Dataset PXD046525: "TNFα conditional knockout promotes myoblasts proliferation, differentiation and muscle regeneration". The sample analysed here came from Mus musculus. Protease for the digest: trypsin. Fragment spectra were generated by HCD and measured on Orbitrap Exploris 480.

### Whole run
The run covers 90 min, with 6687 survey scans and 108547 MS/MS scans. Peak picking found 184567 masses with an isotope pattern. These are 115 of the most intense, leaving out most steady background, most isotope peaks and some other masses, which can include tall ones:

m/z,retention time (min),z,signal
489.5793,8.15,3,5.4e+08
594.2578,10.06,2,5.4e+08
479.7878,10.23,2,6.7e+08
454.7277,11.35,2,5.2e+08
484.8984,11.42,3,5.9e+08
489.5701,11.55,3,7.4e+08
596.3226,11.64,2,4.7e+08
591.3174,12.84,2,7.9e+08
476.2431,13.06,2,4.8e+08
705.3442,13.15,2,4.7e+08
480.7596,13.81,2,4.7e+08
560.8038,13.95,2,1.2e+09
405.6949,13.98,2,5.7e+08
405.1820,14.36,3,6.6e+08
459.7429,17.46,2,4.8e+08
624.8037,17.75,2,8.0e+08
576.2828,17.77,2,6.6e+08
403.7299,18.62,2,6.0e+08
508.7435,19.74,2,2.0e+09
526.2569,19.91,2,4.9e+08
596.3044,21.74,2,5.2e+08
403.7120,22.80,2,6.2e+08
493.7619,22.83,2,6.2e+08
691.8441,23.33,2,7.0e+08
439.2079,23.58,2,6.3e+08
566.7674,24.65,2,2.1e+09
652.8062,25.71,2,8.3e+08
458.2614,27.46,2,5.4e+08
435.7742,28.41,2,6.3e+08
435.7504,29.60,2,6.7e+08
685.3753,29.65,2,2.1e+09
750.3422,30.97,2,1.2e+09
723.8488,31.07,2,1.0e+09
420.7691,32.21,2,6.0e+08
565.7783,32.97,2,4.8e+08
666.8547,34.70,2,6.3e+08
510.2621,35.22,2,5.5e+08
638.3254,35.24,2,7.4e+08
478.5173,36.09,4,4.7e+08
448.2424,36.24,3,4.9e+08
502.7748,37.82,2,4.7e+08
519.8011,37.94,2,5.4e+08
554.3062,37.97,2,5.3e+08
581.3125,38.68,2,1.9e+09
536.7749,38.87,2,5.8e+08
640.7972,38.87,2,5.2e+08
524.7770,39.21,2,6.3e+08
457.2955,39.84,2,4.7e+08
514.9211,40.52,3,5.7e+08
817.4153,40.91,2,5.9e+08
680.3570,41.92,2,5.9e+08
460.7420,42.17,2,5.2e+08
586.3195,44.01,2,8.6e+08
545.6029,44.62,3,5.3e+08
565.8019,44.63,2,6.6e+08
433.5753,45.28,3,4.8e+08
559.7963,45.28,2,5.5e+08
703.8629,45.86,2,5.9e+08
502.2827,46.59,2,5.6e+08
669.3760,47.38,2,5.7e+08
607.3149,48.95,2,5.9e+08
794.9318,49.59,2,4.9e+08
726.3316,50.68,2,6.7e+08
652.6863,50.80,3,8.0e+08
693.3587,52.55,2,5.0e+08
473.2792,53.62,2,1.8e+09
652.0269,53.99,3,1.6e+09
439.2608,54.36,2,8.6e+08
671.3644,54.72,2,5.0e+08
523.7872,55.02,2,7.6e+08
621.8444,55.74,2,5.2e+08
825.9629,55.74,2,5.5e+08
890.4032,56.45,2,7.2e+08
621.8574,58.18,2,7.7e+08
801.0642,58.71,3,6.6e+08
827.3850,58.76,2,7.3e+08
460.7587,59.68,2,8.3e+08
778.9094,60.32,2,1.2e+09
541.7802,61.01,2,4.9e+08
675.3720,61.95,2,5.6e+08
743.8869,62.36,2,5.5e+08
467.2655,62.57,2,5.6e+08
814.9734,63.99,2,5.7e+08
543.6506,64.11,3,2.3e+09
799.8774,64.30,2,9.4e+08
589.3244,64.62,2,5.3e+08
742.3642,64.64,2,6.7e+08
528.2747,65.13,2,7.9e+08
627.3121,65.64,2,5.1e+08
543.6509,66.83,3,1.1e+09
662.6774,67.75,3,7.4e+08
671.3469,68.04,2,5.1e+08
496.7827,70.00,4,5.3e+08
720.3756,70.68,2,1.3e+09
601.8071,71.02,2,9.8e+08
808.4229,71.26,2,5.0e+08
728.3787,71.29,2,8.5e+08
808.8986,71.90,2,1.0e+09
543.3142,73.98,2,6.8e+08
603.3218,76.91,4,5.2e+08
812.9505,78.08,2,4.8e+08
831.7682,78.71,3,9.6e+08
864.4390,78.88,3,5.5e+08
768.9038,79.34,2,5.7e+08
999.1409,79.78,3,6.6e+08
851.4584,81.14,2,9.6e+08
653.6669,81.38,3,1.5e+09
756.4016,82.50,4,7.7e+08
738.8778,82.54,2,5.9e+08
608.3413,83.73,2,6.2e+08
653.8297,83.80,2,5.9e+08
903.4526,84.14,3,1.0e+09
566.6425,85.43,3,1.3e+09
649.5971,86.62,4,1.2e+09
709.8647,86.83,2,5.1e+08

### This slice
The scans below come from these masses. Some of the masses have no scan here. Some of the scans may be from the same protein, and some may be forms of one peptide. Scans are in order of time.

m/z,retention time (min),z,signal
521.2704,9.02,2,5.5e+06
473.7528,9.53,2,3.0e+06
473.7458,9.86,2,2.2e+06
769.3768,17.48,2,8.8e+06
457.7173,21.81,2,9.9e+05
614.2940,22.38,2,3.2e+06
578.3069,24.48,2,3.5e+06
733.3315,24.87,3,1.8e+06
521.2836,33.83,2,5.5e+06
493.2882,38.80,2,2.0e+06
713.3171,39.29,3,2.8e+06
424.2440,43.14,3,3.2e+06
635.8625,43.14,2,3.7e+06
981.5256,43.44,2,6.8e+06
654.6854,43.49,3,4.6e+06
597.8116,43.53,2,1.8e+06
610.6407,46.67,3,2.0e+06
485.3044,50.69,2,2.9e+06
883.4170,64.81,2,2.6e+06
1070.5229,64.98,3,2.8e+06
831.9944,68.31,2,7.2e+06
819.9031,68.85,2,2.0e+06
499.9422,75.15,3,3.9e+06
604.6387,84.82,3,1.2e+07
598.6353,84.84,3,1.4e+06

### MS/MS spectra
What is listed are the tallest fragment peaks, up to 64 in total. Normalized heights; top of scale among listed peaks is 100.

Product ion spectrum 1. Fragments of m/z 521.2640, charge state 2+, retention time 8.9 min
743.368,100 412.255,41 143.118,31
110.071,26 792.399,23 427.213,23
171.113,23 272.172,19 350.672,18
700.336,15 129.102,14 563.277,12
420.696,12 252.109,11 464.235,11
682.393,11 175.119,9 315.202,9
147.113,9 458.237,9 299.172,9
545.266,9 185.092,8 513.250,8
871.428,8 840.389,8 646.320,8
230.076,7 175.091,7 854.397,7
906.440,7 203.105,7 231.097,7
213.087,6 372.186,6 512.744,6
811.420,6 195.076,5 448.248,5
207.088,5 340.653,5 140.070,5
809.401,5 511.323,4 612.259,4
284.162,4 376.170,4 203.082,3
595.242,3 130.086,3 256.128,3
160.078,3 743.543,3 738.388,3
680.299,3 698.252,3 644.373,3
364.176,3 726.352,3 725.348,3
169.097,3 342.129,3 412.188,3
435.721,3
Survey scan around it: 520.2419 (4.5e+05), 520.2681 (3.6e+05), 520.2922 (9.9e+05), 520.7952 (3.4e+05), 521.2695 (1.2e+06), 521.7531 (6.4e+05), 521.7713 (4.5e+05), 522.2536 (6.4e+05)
Putative peptide: ETEGNVPPAK, 0.99
Source protein: Microtubule-actin cross-linking factor 1, isoforms 1/2/3/4 (Macf1, Q9QXZ0)
What each peak is:
y1-H2O+	129.10
y1-NH3+	130.09
y1+	147.11
a2+	203.11
b2-H2O+	213.09
b2+	231.10
y3+	315.20
b3-H2O+	342.13
y4+	412.26
y5+	511.32
b6-H2O+	612.26
y7+	682.39
Apparently also in the isolation window: AVQPTSGEPR (2+, m/z 521.27): b2+ 171.11, y1+ 175.12, y2+ 272.17, b3+ 299.17, y4+ 458.24, y5+ 545.27, y7+ 743.37, y8+ 871.43

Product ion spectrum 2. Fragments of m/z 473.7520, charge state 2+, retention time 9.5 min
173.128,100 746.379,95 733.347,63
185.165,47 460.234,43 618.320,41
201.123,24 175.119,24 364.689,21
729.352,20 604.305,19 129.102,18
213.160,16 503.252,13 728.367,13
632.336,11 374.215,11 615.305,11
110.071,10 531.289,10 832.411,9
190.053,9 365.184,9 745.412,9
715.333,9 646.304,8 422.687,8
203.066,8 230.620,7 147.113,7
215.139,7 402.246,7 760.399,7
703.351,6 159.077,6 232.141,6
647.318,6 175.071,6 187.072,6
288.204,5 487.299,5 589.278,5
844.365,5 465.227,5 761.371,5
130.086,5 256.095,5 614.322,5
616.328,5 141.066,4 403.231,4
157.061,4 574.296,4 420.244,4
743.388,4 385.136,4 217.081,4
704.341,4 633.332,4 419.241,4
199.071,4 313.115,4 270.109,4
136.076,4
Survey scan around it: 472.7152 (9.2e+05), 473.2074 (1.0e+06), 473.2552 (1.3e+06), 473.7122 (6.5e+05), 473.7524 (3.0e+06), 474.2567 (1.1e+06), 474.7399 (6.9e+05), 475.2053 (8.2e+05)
Putative peptide: TVQSENIR, 0.99
Source protein: Microtubule-actin cross-linking factor 1, isoforms 1/2/3/4 (Macf1, Q9QXZ0)
What each peak is:
a2+	173.13
y1+	175.12
SE-H2O internal	199.07
b2+	201.12
SE internal	217.08
y2+	288.20
y6-H2O++	364.69
y6-NH3++	365.18
y3+	402.25
y4+	531.29
y5+	618.32
y6-H2O+	728.37
y6-NH3+	729.35
y6+	746.38

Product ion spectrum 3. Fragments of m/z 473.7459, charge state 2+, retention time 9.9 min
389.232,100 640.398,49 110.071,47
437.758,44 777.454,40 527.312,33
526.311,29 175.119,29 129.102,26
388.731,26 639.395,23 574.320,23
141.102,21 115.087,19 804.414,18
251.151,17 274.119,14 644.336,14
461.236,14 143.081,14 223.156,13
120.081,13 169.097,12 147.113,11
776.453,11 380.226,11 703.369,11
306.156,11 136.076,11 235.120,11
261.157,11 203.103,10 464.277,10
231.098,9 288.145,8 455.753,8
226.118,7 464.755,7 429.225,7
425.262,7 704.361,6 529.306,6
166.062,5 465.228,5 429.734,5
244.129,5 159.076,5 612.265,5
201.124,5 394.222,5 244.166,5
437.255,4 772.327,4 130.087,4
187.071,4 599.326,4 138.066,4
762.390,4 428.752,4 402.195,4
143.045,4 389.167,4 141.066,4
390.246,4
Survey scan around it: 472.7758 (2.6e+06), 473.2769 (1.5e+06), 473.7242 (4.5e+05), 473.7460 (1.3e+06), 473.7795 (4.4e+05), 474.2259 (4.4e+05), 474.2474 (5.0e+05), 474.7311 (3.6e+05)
Putative peptide: AATELAENK, 0.99
Source protein: Microtubule-actin cross-linking factor 1, isoforms 1/2/3/4 (Macf1, Q9QXZ0)
What each peak is:
a2+	115.09
y1-H2O+	129.10
y1-NH3+	130.09
b2+	143.08
y1+	147.11
b3-H2O+	226.12
b3+	244.13
y2+	261.16
y8-H2O++	429.23
y4+	461.24
p-NH3++	465.23
y5+	574.32
y6+	703.37
y7+	804.41
Apparently also in the isolation window: APHLTHLR (2+, m/z 472.78): b2+ 169.10, y1+ 175.12, b3+ 306.16, y3+ 425.26, y4+ 526.31, y5+ 639.40, y6+ 776.45

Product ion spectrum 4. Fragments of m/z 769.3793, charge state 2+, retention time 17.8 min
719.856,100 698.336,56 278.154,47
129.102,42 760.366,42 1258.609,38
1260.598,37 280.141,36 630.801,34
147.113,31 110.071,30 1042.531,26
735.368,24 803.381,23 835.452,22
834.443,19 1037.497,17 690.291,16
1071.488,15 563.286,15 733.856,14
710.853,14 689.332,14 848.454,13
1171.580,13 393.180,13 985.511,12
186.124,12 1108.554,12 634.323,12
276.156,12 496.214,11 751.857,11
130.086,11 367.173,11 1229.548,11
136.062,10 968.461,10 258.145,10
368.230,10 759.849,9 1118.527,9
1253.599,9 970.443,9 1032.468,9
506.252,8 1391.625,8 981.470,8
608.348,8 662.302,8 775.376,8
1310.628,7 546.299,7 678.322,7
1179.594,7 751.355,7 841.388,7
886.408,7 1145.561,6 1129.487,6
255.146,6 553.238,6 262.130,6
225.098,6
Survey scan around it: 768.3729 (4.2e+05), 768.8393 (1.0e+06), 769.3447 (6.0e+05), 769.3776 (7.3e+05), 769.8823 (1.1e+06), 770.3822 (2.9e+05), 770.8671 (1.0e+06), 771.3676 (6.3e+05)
Putative peptide: AAHSEGHITAGLDMK, 0.99
Source protein: T-complex protein 1 subunit beta (Cct2, P80314)
What each peak is:
imm(H)	110.07
y1-H2O+	129.10
y1-NH3+	130.09
y1+	147.11
HS internal	225.10
b3-H2O+	262.13
y2+	278.15
b3+	280.14
b4+	367.17
y3+	393.18
b5+	496.21
b6+	553.24
y5+	563.29
b13++	630.80
y6+	634.32
a7+	662.30
y13-H2O++	689.33
b7+	690.29
y13++	698.34
y14++	733.86
y7+	735.37
p-H2O++	760.37
b8+	803.38
y8+	848.45
b9-H2O+	886.41
y9+	985.51
y10+	1042.53
b12+	1145.56
y11+	1171.58
y12+	1258.61
b13+	1260.60
b14+	1391.63

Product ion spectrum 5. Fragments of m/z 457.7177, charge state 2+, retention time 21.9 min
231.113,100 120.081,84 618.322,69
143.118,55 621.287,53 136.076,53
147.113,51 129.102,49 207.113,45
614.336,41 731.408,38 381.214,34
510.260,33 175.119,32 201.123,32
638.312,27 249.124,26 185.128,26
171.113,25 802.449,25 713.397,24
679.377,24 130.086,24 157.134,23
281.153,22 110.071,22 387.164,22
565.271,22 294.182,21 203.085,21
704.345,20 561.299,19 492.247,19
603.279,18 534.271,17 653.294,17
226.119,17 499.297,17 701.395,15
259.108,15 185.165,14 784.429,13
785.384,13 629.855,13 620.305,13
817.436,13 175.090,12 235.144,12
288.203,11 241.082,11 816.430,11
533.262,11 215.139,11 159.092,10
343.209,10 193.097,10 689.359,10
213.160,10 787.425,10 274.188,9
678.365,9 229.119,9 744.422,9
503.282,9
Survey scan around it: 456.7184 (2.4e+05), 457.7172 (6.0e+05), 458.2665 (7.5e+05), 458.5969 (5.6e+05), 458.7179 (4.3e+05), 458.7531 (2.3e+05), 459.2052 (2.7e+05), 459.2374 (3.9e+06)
Putative peptide: EFQESFK, 0.99
Source protein: Microtubule-actin cross-linking factor 1, isoforms 1/2/3/4 (Macf1, Q9QXZ0)
What each peak is:
imm(F)	120.08
y1-H2O+	129.10
y1-NH3+	130.09
y1+	147.11
a2+	249.12
b2-H2O+	259.11
y2+	294.18
y3+	381.21
b3-H2O+	387.16
y4-H2O+	492.25
y4+	510.26
y5-H2O+	620.31
y5-NH3+	621.29
y5+	638.31
y6+	785.38

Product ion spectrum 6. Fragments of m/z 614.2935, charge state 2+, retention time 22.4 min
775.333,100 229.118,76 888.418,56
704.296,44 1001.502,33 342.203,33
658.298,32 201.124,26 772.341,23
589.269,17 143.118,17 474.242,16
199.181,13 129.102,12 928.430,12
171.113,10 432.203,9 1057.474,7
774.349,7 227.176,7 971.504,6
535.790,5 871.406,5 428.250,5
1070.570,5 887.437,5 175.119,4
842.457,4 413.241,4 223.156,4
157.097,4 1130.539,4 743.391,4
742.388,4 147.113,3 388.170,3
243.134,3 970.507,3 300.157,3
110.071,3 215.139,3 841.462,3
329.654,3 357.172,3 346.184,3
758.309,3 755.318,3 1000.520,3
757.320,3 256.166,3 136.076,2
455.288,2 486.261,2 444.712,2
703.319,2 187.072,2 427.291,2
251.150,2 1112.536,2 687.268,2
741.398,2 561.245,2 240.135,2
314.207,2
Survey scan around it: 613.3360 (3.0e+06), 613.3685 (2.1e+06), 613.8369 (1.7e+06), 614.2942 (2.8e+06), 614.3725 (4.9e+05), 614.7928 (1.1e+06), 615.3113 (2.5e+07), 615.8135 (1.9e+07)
Putative peptide: GIEGVNPEPC[+57.0215]R, 0.99
Source protein: Microtubule-actin cross-linking factor 1, isoforms 1/2/3/4 (Macf1, Q9QXZ0)
What each peak is:
a2+	143.12
b2+	171.11
y1+	175.12
b3+	300.16
y5++	329.65
y3+	432.20
y4+	561.25
y5+	658.30
y6-NH3+	755.32
y6+	772.34
y7+	871.41
y8+	928.43
y9+	1057.47

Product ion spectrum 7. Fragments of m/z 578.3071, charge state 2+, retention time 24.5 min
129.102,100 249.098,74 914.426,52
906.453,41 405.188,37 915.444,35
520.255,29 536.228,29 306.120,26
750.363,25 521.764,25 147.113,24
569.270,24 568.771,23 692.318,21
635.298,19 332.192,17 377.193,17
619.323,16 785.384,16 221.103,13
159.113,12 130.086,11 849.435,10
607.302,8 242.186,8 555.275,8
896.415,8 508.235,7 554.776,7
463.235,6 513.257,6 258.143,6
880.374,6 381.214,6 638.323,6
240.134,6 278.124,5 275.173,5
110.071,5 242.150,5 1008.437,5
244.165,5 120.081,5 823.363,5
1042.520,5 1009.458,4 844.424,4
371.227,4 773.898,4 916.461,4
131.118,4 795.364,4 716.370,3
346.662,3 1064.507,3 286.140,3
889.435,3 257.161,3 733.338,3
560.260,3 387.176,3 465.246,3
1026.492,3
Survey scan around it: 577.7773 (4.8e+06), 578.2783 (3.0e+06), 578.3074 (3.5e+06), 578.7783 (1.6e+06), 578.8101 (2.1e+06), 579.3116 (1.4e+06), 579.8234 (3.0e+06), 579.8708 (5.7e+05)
Relative to scan 5, the neutral mass is about 241.18 Da heavier. Recurring here: scan 5's y1+, y3+ and y6+.
Putative peptide: LKEFQESFK, 0.99
Source protein: Microtubule-actin cross-linking factor 1, isoforms 1/2/3/4 (Macf1, Q9QXZ0)
What each peak is:
imm(F)	120.08
y1-H2O+	129.10
y1-NH3+	130.09
y1+	147.11
b2+	242.19
b3+	371.23
y3+	381.21
y8++	521.76
y6+	785.38
b7-H2O+	844.42
y7-H2O+	896.42
y7+	914.43
y8+	1042.52

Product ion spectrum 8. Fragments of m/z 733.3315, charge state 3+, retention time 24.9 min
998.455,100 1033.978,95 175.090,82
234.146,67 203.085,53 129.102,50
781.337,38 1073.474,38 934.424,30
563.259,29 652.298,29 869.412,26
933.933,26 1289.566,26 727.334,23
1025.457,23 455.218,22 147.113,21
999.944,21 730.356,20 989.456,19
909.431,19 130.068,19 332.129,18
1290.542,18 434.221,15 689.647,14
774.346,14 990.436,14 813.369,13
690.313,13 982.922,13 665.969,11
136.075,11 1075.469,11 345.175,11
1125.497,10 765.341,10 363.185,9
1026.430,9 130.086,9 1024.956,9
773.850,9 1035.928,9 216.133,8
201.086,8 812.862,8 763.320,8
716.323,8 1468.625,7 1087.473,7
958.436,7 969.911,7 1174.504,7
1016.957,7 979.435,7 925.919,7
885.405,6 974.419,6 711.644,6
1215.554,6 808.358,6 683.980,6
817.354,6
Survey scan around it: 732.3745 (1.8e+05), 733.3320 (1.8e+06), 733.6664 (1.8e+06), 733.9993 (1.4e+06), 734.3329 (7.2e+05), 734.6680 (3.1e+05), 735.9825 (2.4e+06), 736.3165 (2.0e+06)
Putative peptide: MAEELRPMDTDKESMAESK, 0.99
Source protein: Protein O-GlcNAcase (Oga, Q9EQQ9)
What each peak is:
y1-H2O+	129.10
y1-NH3+	130.09
y1+	147.11
a2+	175.09
AE internal	201.09
b2+	203.09
y2-H2O+	216.13
y2+	234.15
b3+	332.13
y3-H2O+	345.18
y3+	363.19
y4+	434.22
y8++	455.22
y10++	563.26
y6+	652.30
y17+++	665.97
y18+++	689.65
p-H2O+++	727.33
b6+	730.36
y7-H2O+	763.32
b13-NH3++	765.34
b13++	773.85
b13++ isotope	774.35
y7+	781.34
b14-H2O++	808.36
y14++	812.86
y14++ isotope	813.37
b14++	817.35
y15++	869.41
y8+	909.43
y16++	933.93
b8+	958.44
b17-NH3++	974.42
b17++	982.92
y17-H2O++	989.46
y17++	998.46
y18-H2O++	1024.96
y18-NH3++	1025.46
b18++	1026.43
y18++	1033.98
b9+	1073.47
y10+	1125.50
b10+	1174.50
b11+	1289.57
y13+	1468.63

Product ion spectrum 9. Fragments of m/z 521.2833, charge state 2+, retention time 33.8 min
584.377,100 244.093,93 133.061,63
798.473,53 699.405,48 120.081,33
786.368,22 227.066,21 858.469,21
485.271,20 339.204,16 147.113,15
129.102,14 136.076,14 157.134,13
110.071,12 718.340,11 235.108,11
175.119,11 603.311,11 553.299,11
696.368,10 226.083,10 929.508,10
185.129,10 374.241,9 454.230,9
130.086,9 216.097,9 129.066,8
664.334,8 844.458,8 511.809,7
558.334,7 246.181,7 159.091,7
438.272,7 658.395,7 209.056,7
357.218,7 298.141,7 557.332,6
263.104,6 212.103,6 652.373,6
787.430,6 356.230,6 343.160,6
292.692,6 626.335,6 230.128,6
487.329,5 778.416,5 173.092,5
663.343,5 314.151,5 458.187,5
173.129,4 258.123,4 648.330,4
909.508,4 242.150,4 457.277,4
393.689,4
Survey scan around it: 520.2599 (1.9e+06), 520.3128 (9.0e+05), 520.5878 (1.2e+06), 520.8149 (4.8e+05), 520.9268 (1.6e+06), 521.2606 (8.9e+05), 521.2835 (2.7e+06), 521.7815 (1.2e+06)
Putative peptide: DQVDPLQVK, 0.99
Source protein: Microtubule-actin cross-linking factor 1, isoforms 1/2/3/4 (Macf1, Q9QXZ0)
What each peak is:
y1-H2O+	129.10
y1-NH3+	130.09
y1+	147.11
a2+	216.10
b2-H2O+	226.08
b2-NH3+	227.07
LQ internal	242.15
b2+	244.09
y2+	246.18
y5++	292.69
PLQ internal	339.20
b3+	343.16
y3-H2O+	356.23
y3+	374.24
PLQV internal	438.27
DPLQ internal	454.23
b4+	458.19
y4+	487.33
y5+	584.38
y6+	699.41
y7+	798.47
y8-NH3+	909.51

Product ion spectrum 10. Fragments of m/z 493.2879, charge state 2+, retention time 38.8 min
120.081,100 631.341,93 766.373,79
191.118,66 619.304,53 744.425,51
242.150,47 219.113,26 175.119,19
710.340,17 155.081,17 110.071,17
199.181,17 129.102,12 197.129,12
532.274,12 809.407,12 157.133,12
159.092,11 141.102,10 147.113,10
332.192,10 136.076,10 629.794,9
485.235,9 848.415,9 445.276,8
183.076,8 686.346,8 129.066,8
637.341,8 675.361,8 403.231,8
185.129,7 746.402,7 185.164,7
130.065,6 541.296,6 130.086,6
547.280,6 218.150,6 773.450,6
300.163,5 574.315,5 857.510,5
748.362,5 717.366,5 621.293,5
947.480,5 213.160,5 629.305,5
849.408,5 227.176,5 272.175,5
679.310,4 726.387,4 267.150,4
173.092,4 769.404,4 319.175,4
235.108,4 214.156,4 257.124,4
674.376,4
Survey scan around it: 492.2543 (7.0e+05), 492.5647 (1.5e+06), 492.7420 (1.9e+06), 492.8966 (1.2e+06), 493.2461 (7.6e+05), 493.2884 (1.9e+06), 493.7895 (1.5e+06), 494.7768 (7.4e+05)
Putative peptide: GALLGEINAK, 0.99
Source protein: Microtubule-actin cross-linking factor 1, isoforms 1/2/3/4 (Macf1, Q9QXZ0)
What each peak is:
b2+	129.07
y1-H2O+	129.10
y1-NH3+	130.09
y1+	147.11
a3+	214.16
y2+	218.15
b3+	242.15
y3+	332.19
y4+	445.28
b6+	541.30
y5+	574.32
y6+	631.34
y7+	744.43
y8+	857.51
Apparently also in the isolation window: AFFSEVER (2+, m/z 492.74): y1+ 175.12, b2+ 219.11, y3+ 403.23, y4+ 532.27, y5+ 619.30, y6+ 766.37

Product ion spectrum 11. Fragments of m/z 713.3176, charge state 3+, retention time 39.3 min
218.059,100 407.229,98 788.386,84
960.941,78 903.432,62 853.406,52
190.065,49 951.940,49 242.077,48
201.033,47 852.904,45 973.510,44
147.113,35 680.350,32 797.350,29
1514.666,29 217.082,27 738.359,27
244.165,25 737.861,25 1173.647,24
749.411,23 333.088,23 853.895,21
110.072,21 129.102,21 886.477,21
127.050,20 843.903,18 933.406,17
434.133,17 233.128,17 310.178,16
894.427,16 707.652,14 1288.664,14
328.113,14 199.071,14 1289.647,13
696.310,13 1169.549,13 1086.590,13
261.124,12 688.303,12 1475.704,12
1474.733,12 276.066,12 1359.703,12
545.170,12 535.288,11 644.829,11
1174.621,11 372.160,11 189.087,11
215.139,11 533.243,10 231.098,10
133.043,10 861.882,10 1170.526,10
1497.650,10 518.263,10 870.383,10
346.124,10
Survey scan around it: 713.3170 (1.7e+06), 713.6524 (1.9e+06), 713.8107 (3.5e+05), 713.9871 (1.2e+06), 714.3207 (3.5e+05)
Putative peptide: GC[+57.0215]DTETDADSLSHTLQPYK, 0.99
Source protein: Microtubule-actin cross-linking factor 1, isoforms 1/2/3/4 (Macf1, Q9QXZ0)
What each peak is:
imm(H)	110.07
y1-H2O+	129.10
imm(C(cam))	133.04
y1+	147.11
DT-CO internal	189.09
a2+	190.07
DT-H2O internal	199.07
TL internal	215.14
DT internal	217.08
b2+	218.06
TE internal	231.10
PY-CO internal	233.13
PY internal	261.12
C[+57.0215]D internal	276.07
y2+	310.18
DTE-H2O internal	328.11
b3+	333.09
DTE internal	346.12
y3+	407.23
b4+	434.13
y4-NH3+	518.26
y4+	535.29
b5-H2O+	545.17
y11++	644.83
y12++	680.35
y13++	737.86
y13++ isotope	738.36
y6+	749.41
y14++	788.39
y15-H2O++	843.90
y15++	852.90
y15++ isotope	853.41
y7+	886.48
y16-H2O++	894.43
y16++	903.43
y17-H2O++	951.94
y17++	960.94
y8+	973.51
y9+	1086.59
y11+	1288.66
y12+	1359.70

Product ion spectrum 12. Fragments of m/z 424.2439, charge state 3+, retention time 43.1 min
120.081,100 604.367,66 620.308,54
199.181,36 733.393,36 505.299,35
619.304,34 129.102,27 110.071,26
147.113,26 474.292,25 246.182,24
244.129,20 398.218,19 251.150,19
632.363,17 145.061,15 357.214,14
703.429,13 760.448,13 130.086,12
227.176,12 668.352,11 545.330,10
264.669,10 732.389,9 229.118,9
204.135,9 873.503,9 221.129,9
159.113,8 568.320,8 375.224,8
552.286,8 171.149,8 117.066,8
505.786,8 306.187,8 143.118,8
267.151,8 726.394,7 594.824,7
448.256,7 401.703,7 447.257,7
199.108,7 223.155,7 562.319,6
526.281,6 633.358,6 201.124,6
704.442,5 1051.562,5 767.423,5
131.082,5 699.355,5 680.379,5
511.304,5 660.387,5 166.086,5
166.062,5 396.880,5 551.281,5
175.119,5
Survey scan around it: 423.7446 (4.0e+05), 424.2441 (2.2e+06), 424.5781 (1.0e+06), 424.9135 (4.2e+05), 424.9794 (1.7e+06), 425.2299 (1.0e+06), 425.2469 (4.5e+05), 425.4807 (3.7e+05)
Putative peptide: FLHLQSAVEVK, 0.99
Source protein: Microtubule-actin cross-linking factor 1, isoforms 1/2/3/4 (Macf1, Q9QXZ0)
What each peak is:
imm(H)	110.07
imm(F)	120.08
y1-H2O+	129.10
y1-NH3+	130.09
y1+	147.11
y2+	246.18
y3-H2O+	357.21
y3+	375.22
b3+	398.22
y4+	474.29
y9++	505.79
b4+	511.30
y5+	545.33
y6+	632.36
b6+	726.39
y8+	873.50

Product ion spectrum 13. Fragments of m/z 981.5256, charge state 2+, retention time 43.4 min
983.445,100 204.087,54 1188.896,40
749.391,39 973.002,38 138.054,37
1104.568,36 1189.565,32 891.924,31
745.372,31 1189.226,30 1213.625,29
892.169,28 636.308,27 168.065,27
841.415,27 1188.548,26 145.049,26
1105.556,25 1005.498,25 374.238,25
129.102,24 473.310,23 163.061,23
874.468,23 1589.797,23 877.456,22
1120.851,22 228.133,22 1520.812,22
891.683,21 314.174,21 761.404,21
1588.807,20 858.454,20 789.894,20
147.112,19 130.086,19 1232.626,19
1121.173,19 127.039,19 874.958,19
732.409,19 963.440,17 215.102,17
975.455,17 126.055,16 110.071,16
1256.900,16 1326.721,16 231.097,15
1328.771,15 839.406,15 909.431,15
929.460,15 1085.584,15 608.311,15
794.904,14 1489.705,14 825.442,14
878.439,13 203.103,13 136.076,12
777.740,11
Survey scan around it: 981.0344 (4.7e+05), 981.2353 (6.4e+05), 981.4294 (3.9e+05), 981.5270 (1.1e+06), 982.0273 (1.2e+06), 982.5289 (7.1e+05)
Putative peptide: DVVQGHLQQVQQEVQVK, 0.99
Source protein: Microtubule-actin cross-linking factor 1, isoforms 1/2/3/4 (Macf1, Q9QXZ0)
What each peak is:
imm(H)	110.07
y1-H2O+	129.10
y1-NH3+	130.09
y1+	147.11
b2+	215.10
b3+	314.17
y3+	374.24
y4+	473.31
b11-NH3++	608.31
b6+	636.31
y12++	732.41
b13++	745.37
b7+	749.39
b14++	794.90
y7+	858.45
y15++	874.47
b8+	877.46
p-NH3++	973.00
b9+	1005.50
y9+	1085.58
b10+	1104.57
b11+	1232.63
y11+	1326.72
y13+	1520.81
b14+	1588.81
b14+ isotope	1589.80

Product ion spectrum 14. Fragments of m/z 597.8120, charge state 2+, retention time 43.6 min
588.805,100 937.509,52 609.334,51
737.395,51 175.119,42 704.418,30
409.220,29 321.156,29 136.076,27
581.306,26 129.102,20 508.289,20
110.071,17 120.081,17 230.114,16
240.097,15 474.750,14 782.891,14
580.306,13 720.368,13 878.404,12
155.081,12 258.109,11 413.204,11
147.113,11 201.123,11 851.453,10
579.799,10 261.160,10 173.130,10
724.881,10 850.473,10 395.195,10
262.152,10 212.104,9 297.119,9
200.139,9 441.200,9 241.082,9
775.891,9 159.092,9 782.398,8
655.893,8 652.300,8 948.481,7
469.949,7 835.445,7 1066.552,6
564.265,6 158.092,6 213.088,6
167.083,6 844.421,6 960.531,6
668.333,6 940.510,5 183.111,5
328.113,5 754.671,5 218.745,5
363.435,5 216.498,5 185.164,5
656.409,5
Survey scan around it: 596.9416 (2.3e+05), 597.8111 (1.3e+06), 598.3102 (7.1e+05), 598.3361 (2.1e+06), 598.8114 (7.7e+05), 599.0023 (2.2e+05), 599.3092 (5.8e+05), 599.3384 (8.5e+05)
Putative peptide: QESLQTVFSR, 0.99
Source protein: Microtubule-actin cross-linking factor 1, isoforms 1/2/3/4 (Macf1, Q9QXZ0)
What each peak is:
imm(F)	120.08
y1-NH3+	158.09
SL-CO internal	173.13
y1+	175.12
SL internal	201.12
a2+	230.11
b2-H2O+	240.10
b2-NH3+	241.08
b2+	258.11
y2+	262.15
b3-NH3+	328.11
y3+	409.22
b4-NH3+	441.20
y4+	508.29
p-H2O++	588.81
y5+	609.33
y6-NH3+	720.37
y6+	737.40
y7+	850.47
y8+	937.51
y9+	1066.55

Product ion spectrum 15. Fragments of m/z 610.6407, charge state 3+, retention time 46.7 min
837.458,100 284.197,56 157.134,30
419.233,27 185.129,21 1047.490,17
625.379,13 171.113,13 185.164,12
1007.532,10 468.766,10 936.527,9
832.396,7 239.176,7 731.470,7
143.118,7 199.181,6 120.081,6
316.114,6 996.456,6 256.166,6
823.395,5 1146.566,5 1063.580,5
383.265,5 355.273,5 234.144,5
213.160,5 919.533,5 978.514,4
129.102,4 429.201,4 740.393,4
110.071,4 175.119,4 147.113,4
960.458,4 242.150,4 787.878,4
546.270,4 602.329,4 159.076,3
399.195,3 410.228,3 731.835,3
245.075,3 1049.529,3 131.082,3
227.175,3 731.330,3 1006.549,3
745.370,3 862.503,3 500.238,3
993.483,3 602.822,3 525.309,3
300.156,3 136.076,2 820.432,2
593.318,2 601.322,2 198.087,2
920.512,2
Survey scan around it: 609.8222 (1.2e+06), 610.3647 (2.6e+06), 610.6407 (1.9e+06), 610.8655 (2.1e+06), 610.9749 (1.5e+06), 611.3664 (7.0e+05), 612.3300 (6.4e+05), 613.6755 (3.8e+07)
Putative peptide: ALALDEAVSQSAQFHDK, 0.99
Source protein: Microtubule-actin cross-linking factor 1, isoforms 1/2/3/4 (Macf1, Q9QXZ0)
What each peak is:
imm(H)	110.07
imm(F)	120.08
y1-H2O+	129.10
y1+	147.11
a2+	157.13
b2+	185.13
b3+	256.17
ALD internal	300.16
DEA internal	316.11
y3+	399.20
ALDE internal	429.20
y4+	546.27
y13++	731.33
y13++ isotope	731.84
y6+	745.37
y14++	787.88
y15++	823.40
y7+	832.40
y8+	960.46
y9+	1047.49
y10+	1146.57
Apparently also in the isolation window: GLLVPDHVITR (2+, m/z 610.36): b2+ 171.11, y1+ 175.12, b3+ 284.20, b4+ 383.27, y5+ 625.38, y7+ 837.46, y8+ 936.53

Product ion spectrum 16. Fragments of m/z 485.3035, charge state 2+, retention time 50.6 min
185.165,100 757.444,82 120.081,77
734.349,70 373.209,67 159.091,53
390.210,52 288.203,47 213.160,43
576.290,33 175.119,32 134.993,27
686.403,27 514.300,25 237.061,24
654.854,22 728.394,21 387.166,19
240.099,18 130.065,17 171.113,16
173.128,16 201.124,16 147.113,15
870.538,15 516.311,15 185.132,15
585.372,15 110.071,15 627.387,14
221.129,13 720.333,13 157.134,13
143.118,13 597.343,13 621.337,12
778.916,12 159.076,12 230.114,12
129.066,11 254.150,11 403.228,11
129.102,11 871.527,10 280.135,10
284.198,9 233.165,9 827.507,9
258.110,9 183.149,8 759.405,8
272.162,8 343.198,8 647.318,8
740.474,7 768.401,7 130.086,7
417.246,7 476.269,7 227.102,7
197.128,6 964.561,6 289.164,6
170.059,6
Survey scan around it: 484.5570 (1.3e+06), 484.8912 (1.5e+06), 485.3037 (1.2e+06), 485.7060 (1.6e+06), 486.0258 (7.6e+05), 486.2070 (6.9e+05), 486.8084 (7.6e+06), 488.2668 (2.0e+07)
Putative peptide: VLASLLPEK, 0.98
Source protein: Microtubule-actin cross-linking factor 1, isoforms 1/2/3/4 (Macf1, Q9QXZ0)
What each peak is:
y1-H2O+	129.10
y1-NH3+	130.09
y1+	147.11
a2+	185.17
b2+	213.16
LAS-H2O internal	254.15
LAS internal	272.16
b3+	284.20
y3+	373.21
y6+	686.40
y7+	757.44
y8+	870.54

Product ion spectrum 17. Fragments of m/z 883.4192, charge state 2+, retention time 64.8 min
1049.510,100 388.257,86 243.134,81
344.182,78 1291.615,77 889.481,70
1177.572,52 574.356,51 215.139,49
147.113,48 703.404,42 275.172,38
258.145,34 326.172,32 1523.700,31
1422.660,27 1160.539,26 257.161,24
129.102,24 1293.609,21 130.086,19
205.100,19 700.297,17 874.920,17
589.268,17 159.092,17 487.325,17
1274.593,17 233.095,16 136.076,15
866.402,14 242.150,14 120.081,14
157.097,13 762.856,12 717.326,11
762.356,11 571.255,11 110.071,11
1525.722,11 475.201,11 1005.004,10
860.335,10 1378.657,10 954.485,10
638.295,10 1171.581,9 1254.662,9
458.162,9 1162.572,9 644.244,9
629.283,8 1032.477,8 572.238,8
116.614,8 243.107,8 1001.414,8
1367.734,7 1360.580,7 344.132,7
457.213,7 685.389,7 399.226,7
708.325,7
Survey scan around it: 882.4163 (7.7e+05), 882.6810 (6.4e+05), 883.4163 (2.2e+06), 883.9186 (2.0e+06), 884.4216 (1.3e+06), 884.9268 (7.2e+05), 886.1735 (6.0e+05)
Putative peptide: LETMNQC[+57.0215]WESVLQK, 0.99
Source protein: Microtubule-actin cross-linking factor 1, isoforms 1/2/3/4 (Macf1, Q9QXZ0)
What each peak is:
y1-H2O+	129.10
y1-NH3+	130.09
y1+	147.11
imm(W)	159.09
TM-CO internal	205.10
a2+	215.14
TM internal	233.10
LQ internal	242.15
b2+	243.13
y2-H2O+	257.16
y2-NH3+	258.15
y2+	275.17
b3-H2O+	326.17
b3+	344.18
y3+	388.26
b4-H2O+	457.21
TMNQ internal	475.20
y4+	487.33
b5-H2O+	571.26
b5-NH3+	572.24
y5+	574.36
b5+	589.27
y6-H2O+	685.39
b6-NH3+	700.30
y6+	703.40
b6+	717.33
y12++	762.36
y12++ isotope	762.86
b7-NH3+	860.34
y7+	889.48
y8-NH3+	1032.48
y8+	1049.51
y9-NH3+	1160.54
y9+	1177.57
y10-NH3+	1274.59
y10+	1291.62
b11-H2O+	1360.58
y11+	1422.66
y12+	1523.70

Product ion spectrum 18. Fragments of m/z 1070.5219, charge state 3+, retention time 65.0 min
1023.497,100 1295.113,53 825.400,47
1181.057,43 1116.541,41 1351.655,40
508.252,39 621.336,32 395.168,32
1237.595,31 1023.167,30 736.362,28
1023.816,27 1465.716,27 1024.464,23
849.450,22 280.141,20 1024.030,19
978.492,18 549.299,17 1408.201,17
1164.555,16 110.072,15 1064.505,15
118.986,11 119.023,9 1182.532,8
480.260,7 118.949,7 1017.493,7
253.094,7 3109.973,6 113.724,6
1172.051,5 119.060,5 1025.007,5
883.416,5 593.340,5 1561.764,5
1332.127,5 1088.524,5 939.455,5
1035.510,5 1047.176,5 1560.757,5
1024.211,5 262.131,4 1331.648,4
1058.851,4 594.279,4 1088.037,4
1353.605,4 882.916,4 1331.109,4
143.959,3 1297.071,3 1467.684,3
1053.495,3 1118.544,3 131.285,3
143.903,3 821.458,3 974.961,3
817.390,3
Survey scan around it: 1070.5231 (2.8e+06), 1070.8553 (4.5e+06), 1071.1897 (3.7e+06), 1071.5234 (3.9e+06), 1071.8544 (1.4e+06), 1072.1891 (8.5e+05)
Putative peptide: AAHDLLDIEGEPALDC[+57.0215]RPIQETTDSISSR, 0.99
Source protein: Microtubule-actin cross-linking factor 1, isoforms 1/2/3/4 (Macf1, Q9QXZ0)
What each peak is:
imm(H)	110.07
HD internal	253.09
b3-H2O+	262.13
b3+	280.14
b4+	395.17
a5+	480.26
b5+	508.25
y5+	549.30
a6+	593.34
b6+	621.34
b7+	736.36
a8+	821.46
y14++	825.40
b8+	849.45
y15++	882.92
y15++ isotope	883.42
y16++	939.46
b9+	978.49
b10-H2O+	1017.49
y27+++	1023.17
y18++	1023.50
b10+	1035.51
p-H2O+++	1064.51
y20++	1116.54
b11+	1164.56
y21-H2O++	1172.05
y21++	1181.06
y22++	1237.60
y23++	1295.11
y24++	1351.66
y25++	1408.20
y26++	1465.72
b15+	1560.76
b15+ isotope	1561.76

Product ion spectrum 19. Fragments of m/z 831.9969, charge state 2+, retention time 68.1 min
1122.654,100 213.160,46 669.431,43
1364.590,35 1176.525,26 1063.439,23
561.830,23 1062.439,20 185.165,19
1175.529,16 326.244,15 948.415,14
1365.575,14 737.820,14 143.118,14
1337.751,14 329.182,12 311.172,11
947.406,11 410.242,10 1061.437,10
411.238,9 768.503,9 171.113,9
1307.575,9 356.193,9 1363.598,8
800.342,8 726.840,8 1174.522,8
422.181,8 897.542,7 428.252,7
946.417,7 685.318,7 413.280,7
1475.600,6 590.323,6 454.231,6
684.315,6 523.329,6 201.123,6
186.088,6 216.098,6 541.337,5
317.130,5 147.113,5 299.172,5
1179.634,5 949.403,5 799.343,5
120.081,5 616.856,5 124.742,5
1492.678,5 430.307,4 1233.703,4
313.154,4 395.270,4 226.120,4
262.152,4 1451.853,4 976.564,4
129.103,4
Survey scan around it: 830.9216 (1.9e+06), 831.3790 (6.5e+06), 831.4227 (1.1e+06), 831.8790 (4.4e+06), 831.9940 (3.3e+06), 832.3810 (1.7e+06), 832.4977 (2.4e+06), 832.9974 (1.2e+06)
Putative peptide: IVISQPQEVPAQLLK, 0.99
Source protein: Microtubule-actin cross-linking factor 1, isoforms 1/2/3/4 (Macf1, Q9QXZ0)
What each peak is:
y1-H2O+	129.10
y1+	147.11
a2+	185.17
IS internal	201.12
b2+	213.16
SQ internal	216.10
QP internal	226.12
ISQ-H2O internal	311.17
b3+	326.24
ISQ internal	329.18
b4-H2O+	395.27
PAQL internal	410.24
b4+	413.28
VISQ internal	428.25
PQEV internal	454.23
b5-H2O+	523.33
b5+	541.34
y10++	561.83
y11-H2O++	616.86
y6+	669.43
y7+	768.50
y8+	897.54
y10+	1122.65
y12+	1337.75
Apparently also in the isolation window: AVQGMLDFDYVC[+57.0215]SR (2+, m/z 830.88): b2+ 171.11, y2+ 262.15, b3+ 299.17, b4+ 356.19, y3+ 422.18, y5+ 684.32, y6+ 799.34, y7+ 946.42, y8+ 1061.44, y9+ 1174.52

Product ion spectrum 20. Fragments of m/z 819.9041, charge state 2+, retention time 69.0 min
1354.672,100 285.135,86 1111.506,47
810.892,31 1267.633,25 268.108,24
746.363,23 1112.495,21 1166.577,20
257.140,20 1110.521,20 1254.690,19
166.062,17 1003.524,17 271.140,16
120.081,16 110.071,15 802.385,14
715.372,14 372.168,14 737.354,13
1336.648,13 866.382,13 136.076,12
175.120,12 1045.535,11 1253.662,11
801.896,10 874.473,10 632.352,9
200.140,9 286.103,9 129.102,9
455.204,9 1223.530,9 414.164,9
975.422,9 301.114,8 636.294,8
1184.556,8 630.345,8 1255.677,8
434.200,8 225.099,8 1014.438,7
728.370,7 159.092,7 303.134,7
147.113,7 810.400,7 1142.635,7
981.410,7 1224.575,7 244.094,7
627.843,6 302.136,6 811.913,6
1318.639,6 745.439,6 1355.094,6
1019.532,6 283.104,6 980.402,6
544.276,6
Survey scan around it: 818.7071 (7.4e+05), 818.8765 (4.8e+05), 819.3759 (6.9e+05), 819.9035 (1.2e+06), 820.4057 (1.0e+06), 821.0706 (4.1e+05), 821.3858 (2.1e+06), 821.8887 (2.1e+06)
Putative peptide: FHSTYEELTGWLR, 0.99
Source protein: Microtubule-actin cross-linking factor 1, isoforms 1/2/3/4 (Macf1, Q9QXZ0)
What each peak is:
imm(H)	110.07
imm(F)	120.08
imm(Y)	136.08
imm(W)	159.09
y1+	175.12
HS internal	225.10
a2+	257.14
b2+	285.14
b3+	372.17
b4-H2O+	455.20
y5+	632.35
y12-H2O++	737.35
y6+	745.44
y12++	746.36
p-H2O++	810.89
y7+	874.47
y8+	1003.52
y9+	1166.58
y10+	1267.63
y11-H2O+	1336.65
y11+	1354.67

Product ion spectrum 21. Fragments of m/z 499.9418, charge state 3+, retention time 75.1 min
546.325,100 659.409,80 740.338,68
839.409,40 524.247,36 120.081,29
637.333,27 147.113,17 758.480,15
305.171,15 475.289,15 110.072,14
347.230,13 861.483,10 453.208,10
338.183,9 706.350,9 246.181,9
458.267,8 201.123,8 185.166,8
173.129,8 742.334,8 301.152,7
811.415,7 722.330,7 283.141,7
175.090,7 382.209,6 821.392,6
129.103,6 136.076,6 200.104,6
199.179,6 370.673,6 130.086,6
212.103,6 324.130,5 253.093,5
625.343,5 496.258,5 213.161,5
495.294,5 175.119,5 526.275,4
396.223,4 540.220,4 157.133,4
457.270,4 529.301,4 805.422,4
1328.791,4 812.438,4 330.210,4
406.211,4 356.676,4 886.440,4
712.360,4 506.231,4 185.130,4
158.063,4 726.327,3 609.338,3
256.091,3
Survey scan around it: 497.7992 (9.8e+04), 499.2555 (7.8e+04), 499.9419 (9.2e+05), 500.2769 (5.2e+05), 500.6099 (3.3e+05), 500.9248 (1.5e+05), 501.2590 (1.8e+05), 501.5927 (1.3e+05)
Putative peptide: SLHDALCVLAQTVK, 0.99
Source protein: T-complex protein 1 subunit beta (Cct2, P80314)
What each peak is:
imm(H)	110.07
y1-H2O+	129.10
y1-NH3+	130.09
y1+	147.11
AL-CO internal	157.13
a2+	173.13
AL internal	185.13
VL-CO internal	185.17
AQ internal	200.10
b2+	201.12
VL internal	213.16
y2+	246.18
HD internal	253.09
AQT-H2O internal	283.14
AQT internal	301.15
HDA internal	324.13
y6++	330.21
b3+	338.18
y3+	347.23
b7++	370.67
b4+	453.21
y4-H2O+	457.27
y4-NH3+	458.27
y4+	475.29
b5-H2O+	506.23
b5+	524.25
y5-NH3+	529.30
y5+	546.33
a6+	609.34
b6+	637.33
y6+	659.41
b7-H2O+	722.33
b7+	740.34
y7+	758.48
a8+	811.42
b8-H2O+	821.39
b8+	839.41
y8+	861.48

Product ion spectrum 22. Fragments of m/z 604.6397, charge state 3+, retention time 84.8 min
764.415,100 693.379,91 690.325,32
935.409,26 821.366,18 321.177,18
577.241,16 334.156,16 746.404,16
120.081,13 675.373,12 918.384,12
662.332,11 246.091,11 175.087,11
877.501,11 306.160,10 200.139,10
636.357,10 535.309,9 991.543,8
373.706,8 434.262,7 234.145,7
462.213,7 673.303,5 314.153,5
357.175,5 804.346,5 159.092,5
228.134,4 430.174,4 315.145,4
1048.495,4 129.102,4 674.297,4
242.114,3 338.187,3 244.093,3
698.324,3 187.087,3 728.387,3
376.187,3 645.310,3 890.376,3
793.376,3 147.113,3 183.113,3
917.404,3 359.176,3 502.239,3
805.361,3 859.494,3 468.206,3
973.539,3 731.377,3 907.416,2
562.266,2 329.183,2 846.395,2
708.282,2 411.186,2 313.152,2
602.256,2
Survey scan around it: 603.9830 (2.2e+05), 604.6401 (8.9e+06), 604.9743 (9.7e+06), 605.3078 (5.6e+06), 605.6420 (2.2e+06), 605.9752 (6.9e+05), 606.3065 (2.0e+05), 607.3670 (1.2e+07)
Putative peptide: FWQDLMNIAGTTLSSK, 0.99
Source protein: T-complex protein 1 subunit beta (Cct2, P80314)
What each peak is:
imm(F)	120.08
y1-H2O+	129.10
y1+	147.11
imm(W)	159.09
NI-CO internal	200.14
NI internal	228.13
y2+	234.15
QD internal	244.09
MN internal	246.09
a2+	306.16
WQ internal	315.15
y3+	321.18
b2+	334.16
y7-H2O++	338.19
QDL internal	357.18
LMN internal	359.18
y8-H2O++	373.71
WQD internal	430.17
y4+	434.26
b3+	462.21
y5+	535.31
b4+	577.24
y6+	636.36
a5+	662.33
b5-NH3+	673.30
y7-H2O+	675.37
b5+	690.33
y7+	693.38
y8-H2O+	746.40
y8+	764.42
a6+	793.38
b6-NH3+	804.35
b6+	821.37
y9-H2O+	859.49
y9+	877.50
a7+	907.42
b7-H2O+	917.40
b7-NH3+	918.38
b7+	935.41
y10-H2O+	973.54
y10+	991.54
b8+	1048.50

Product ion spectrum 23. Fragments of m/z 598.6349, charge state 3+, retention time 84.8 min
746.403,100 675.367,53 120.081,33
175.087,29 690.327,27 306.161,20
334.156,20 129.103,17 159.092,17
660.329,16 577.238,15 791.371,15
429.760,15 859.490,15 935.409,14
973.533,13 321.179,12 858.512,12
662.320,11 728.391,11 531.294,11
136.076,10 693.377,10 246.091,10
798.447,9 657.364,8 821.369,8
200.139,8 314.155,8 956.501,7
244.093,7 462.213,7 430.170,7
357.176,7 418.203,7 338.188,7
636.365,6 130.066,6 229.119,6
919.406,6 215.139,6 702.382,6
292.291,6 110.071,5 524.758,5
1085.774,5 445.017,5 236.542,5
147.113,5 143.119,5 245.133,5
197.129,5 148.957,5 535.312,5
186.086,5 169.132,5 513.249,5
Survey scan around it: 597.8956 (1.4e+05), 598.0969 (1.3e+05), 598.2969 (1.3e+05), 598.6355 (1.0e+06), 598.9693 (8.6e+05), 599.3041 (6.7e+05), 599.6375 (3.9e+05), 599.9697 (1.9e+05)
Putative peptide: no confident match

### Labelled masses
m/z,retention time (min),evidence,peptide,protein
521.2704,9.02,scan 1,ETEGNVPPAK,Macf1
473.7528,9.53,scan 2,TVQSENIR,Macf1
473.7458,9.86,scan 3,AATELAENK,Macf1
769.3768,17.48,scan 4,AAHSEGHITAGLDMK,Cct2
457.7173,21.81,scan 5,EFQESFK,Macf1
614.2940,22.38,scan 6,GIEGVNPEPC[+57.0215]R,Macf1
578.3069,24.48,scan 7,LKEFQESFK,Macf1
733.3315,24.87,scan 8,MAEELRPMDTDKESMAESK,Oga
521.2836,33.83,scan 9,DQVDPLQVK,Macf1
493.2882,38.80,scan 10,GALLGEINAK,Macf1
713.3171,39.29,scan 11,GC[+57.0215]DTETDADSLSHTLQPYK,Macf1
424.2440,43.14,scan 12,FLHLQSAVEVK,Macf1
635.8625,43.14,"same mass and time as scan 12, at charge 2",FLHLQSAVEVK,Macf1
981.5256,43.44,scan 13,DVVQGHLQQVQQEVQVK,Macf1
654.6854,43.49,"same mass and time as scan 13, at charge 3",DVVQGHLQQVQQEVQVK,Macf1
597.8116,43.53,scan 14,QESLQTVFSR,Macf1
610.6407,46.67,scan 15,ALALDEAVSQSAQFHDK,Macf1
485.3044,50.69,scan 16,VLASLLPEK,Macf1
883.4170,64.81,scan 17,LETMNQC[+57.0215]WESVLQK,Macf1
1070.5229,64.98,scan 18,AAHDLLDIEGEPALDC[+57.0215]RPIQETTDSISSR,Macf1
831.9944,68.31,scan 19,IVISQPQEVPAQLLK,Macf1
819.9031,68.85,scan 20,FHSTYEELTGWLR,Macf1
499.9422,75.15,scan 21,SLHDALCVLAQTVK,Cct2
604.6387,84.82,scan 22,FWQDLMNIAGTTLSSK,Cct2
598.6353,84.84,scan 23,unknown,-

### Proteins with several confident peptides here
- Scans 1, 2, 3, 5, 6, 7, 9, 10, 11, 12, 13, 14, 15, 16, 17, 18, 19 and 20: 18 peptides of Microtubule-actin cross-linking factor 1, isoforms 1/2/3/4 (Macf1, Q9QXZ0). These scans cover residues 3232-3240, 3245-3252, 3307-3317, 3393-3407, 3431-3441, 3474-3492, 3554-3570, 3702-3710, 4026-4054, 4307-4316, 4342-4351, 4419-4428, 4976-4984, 5241-5249, 5526-5538, 5839-5855 and 6262-6275 of its 7354 residues.
- Scans 4, 21 and 22: 3 peptides of T-complex protein 1 subunit beta (Cct2, P80314). These scans cover residues 155-170, 389-402 and 467-481 of its 535 residues.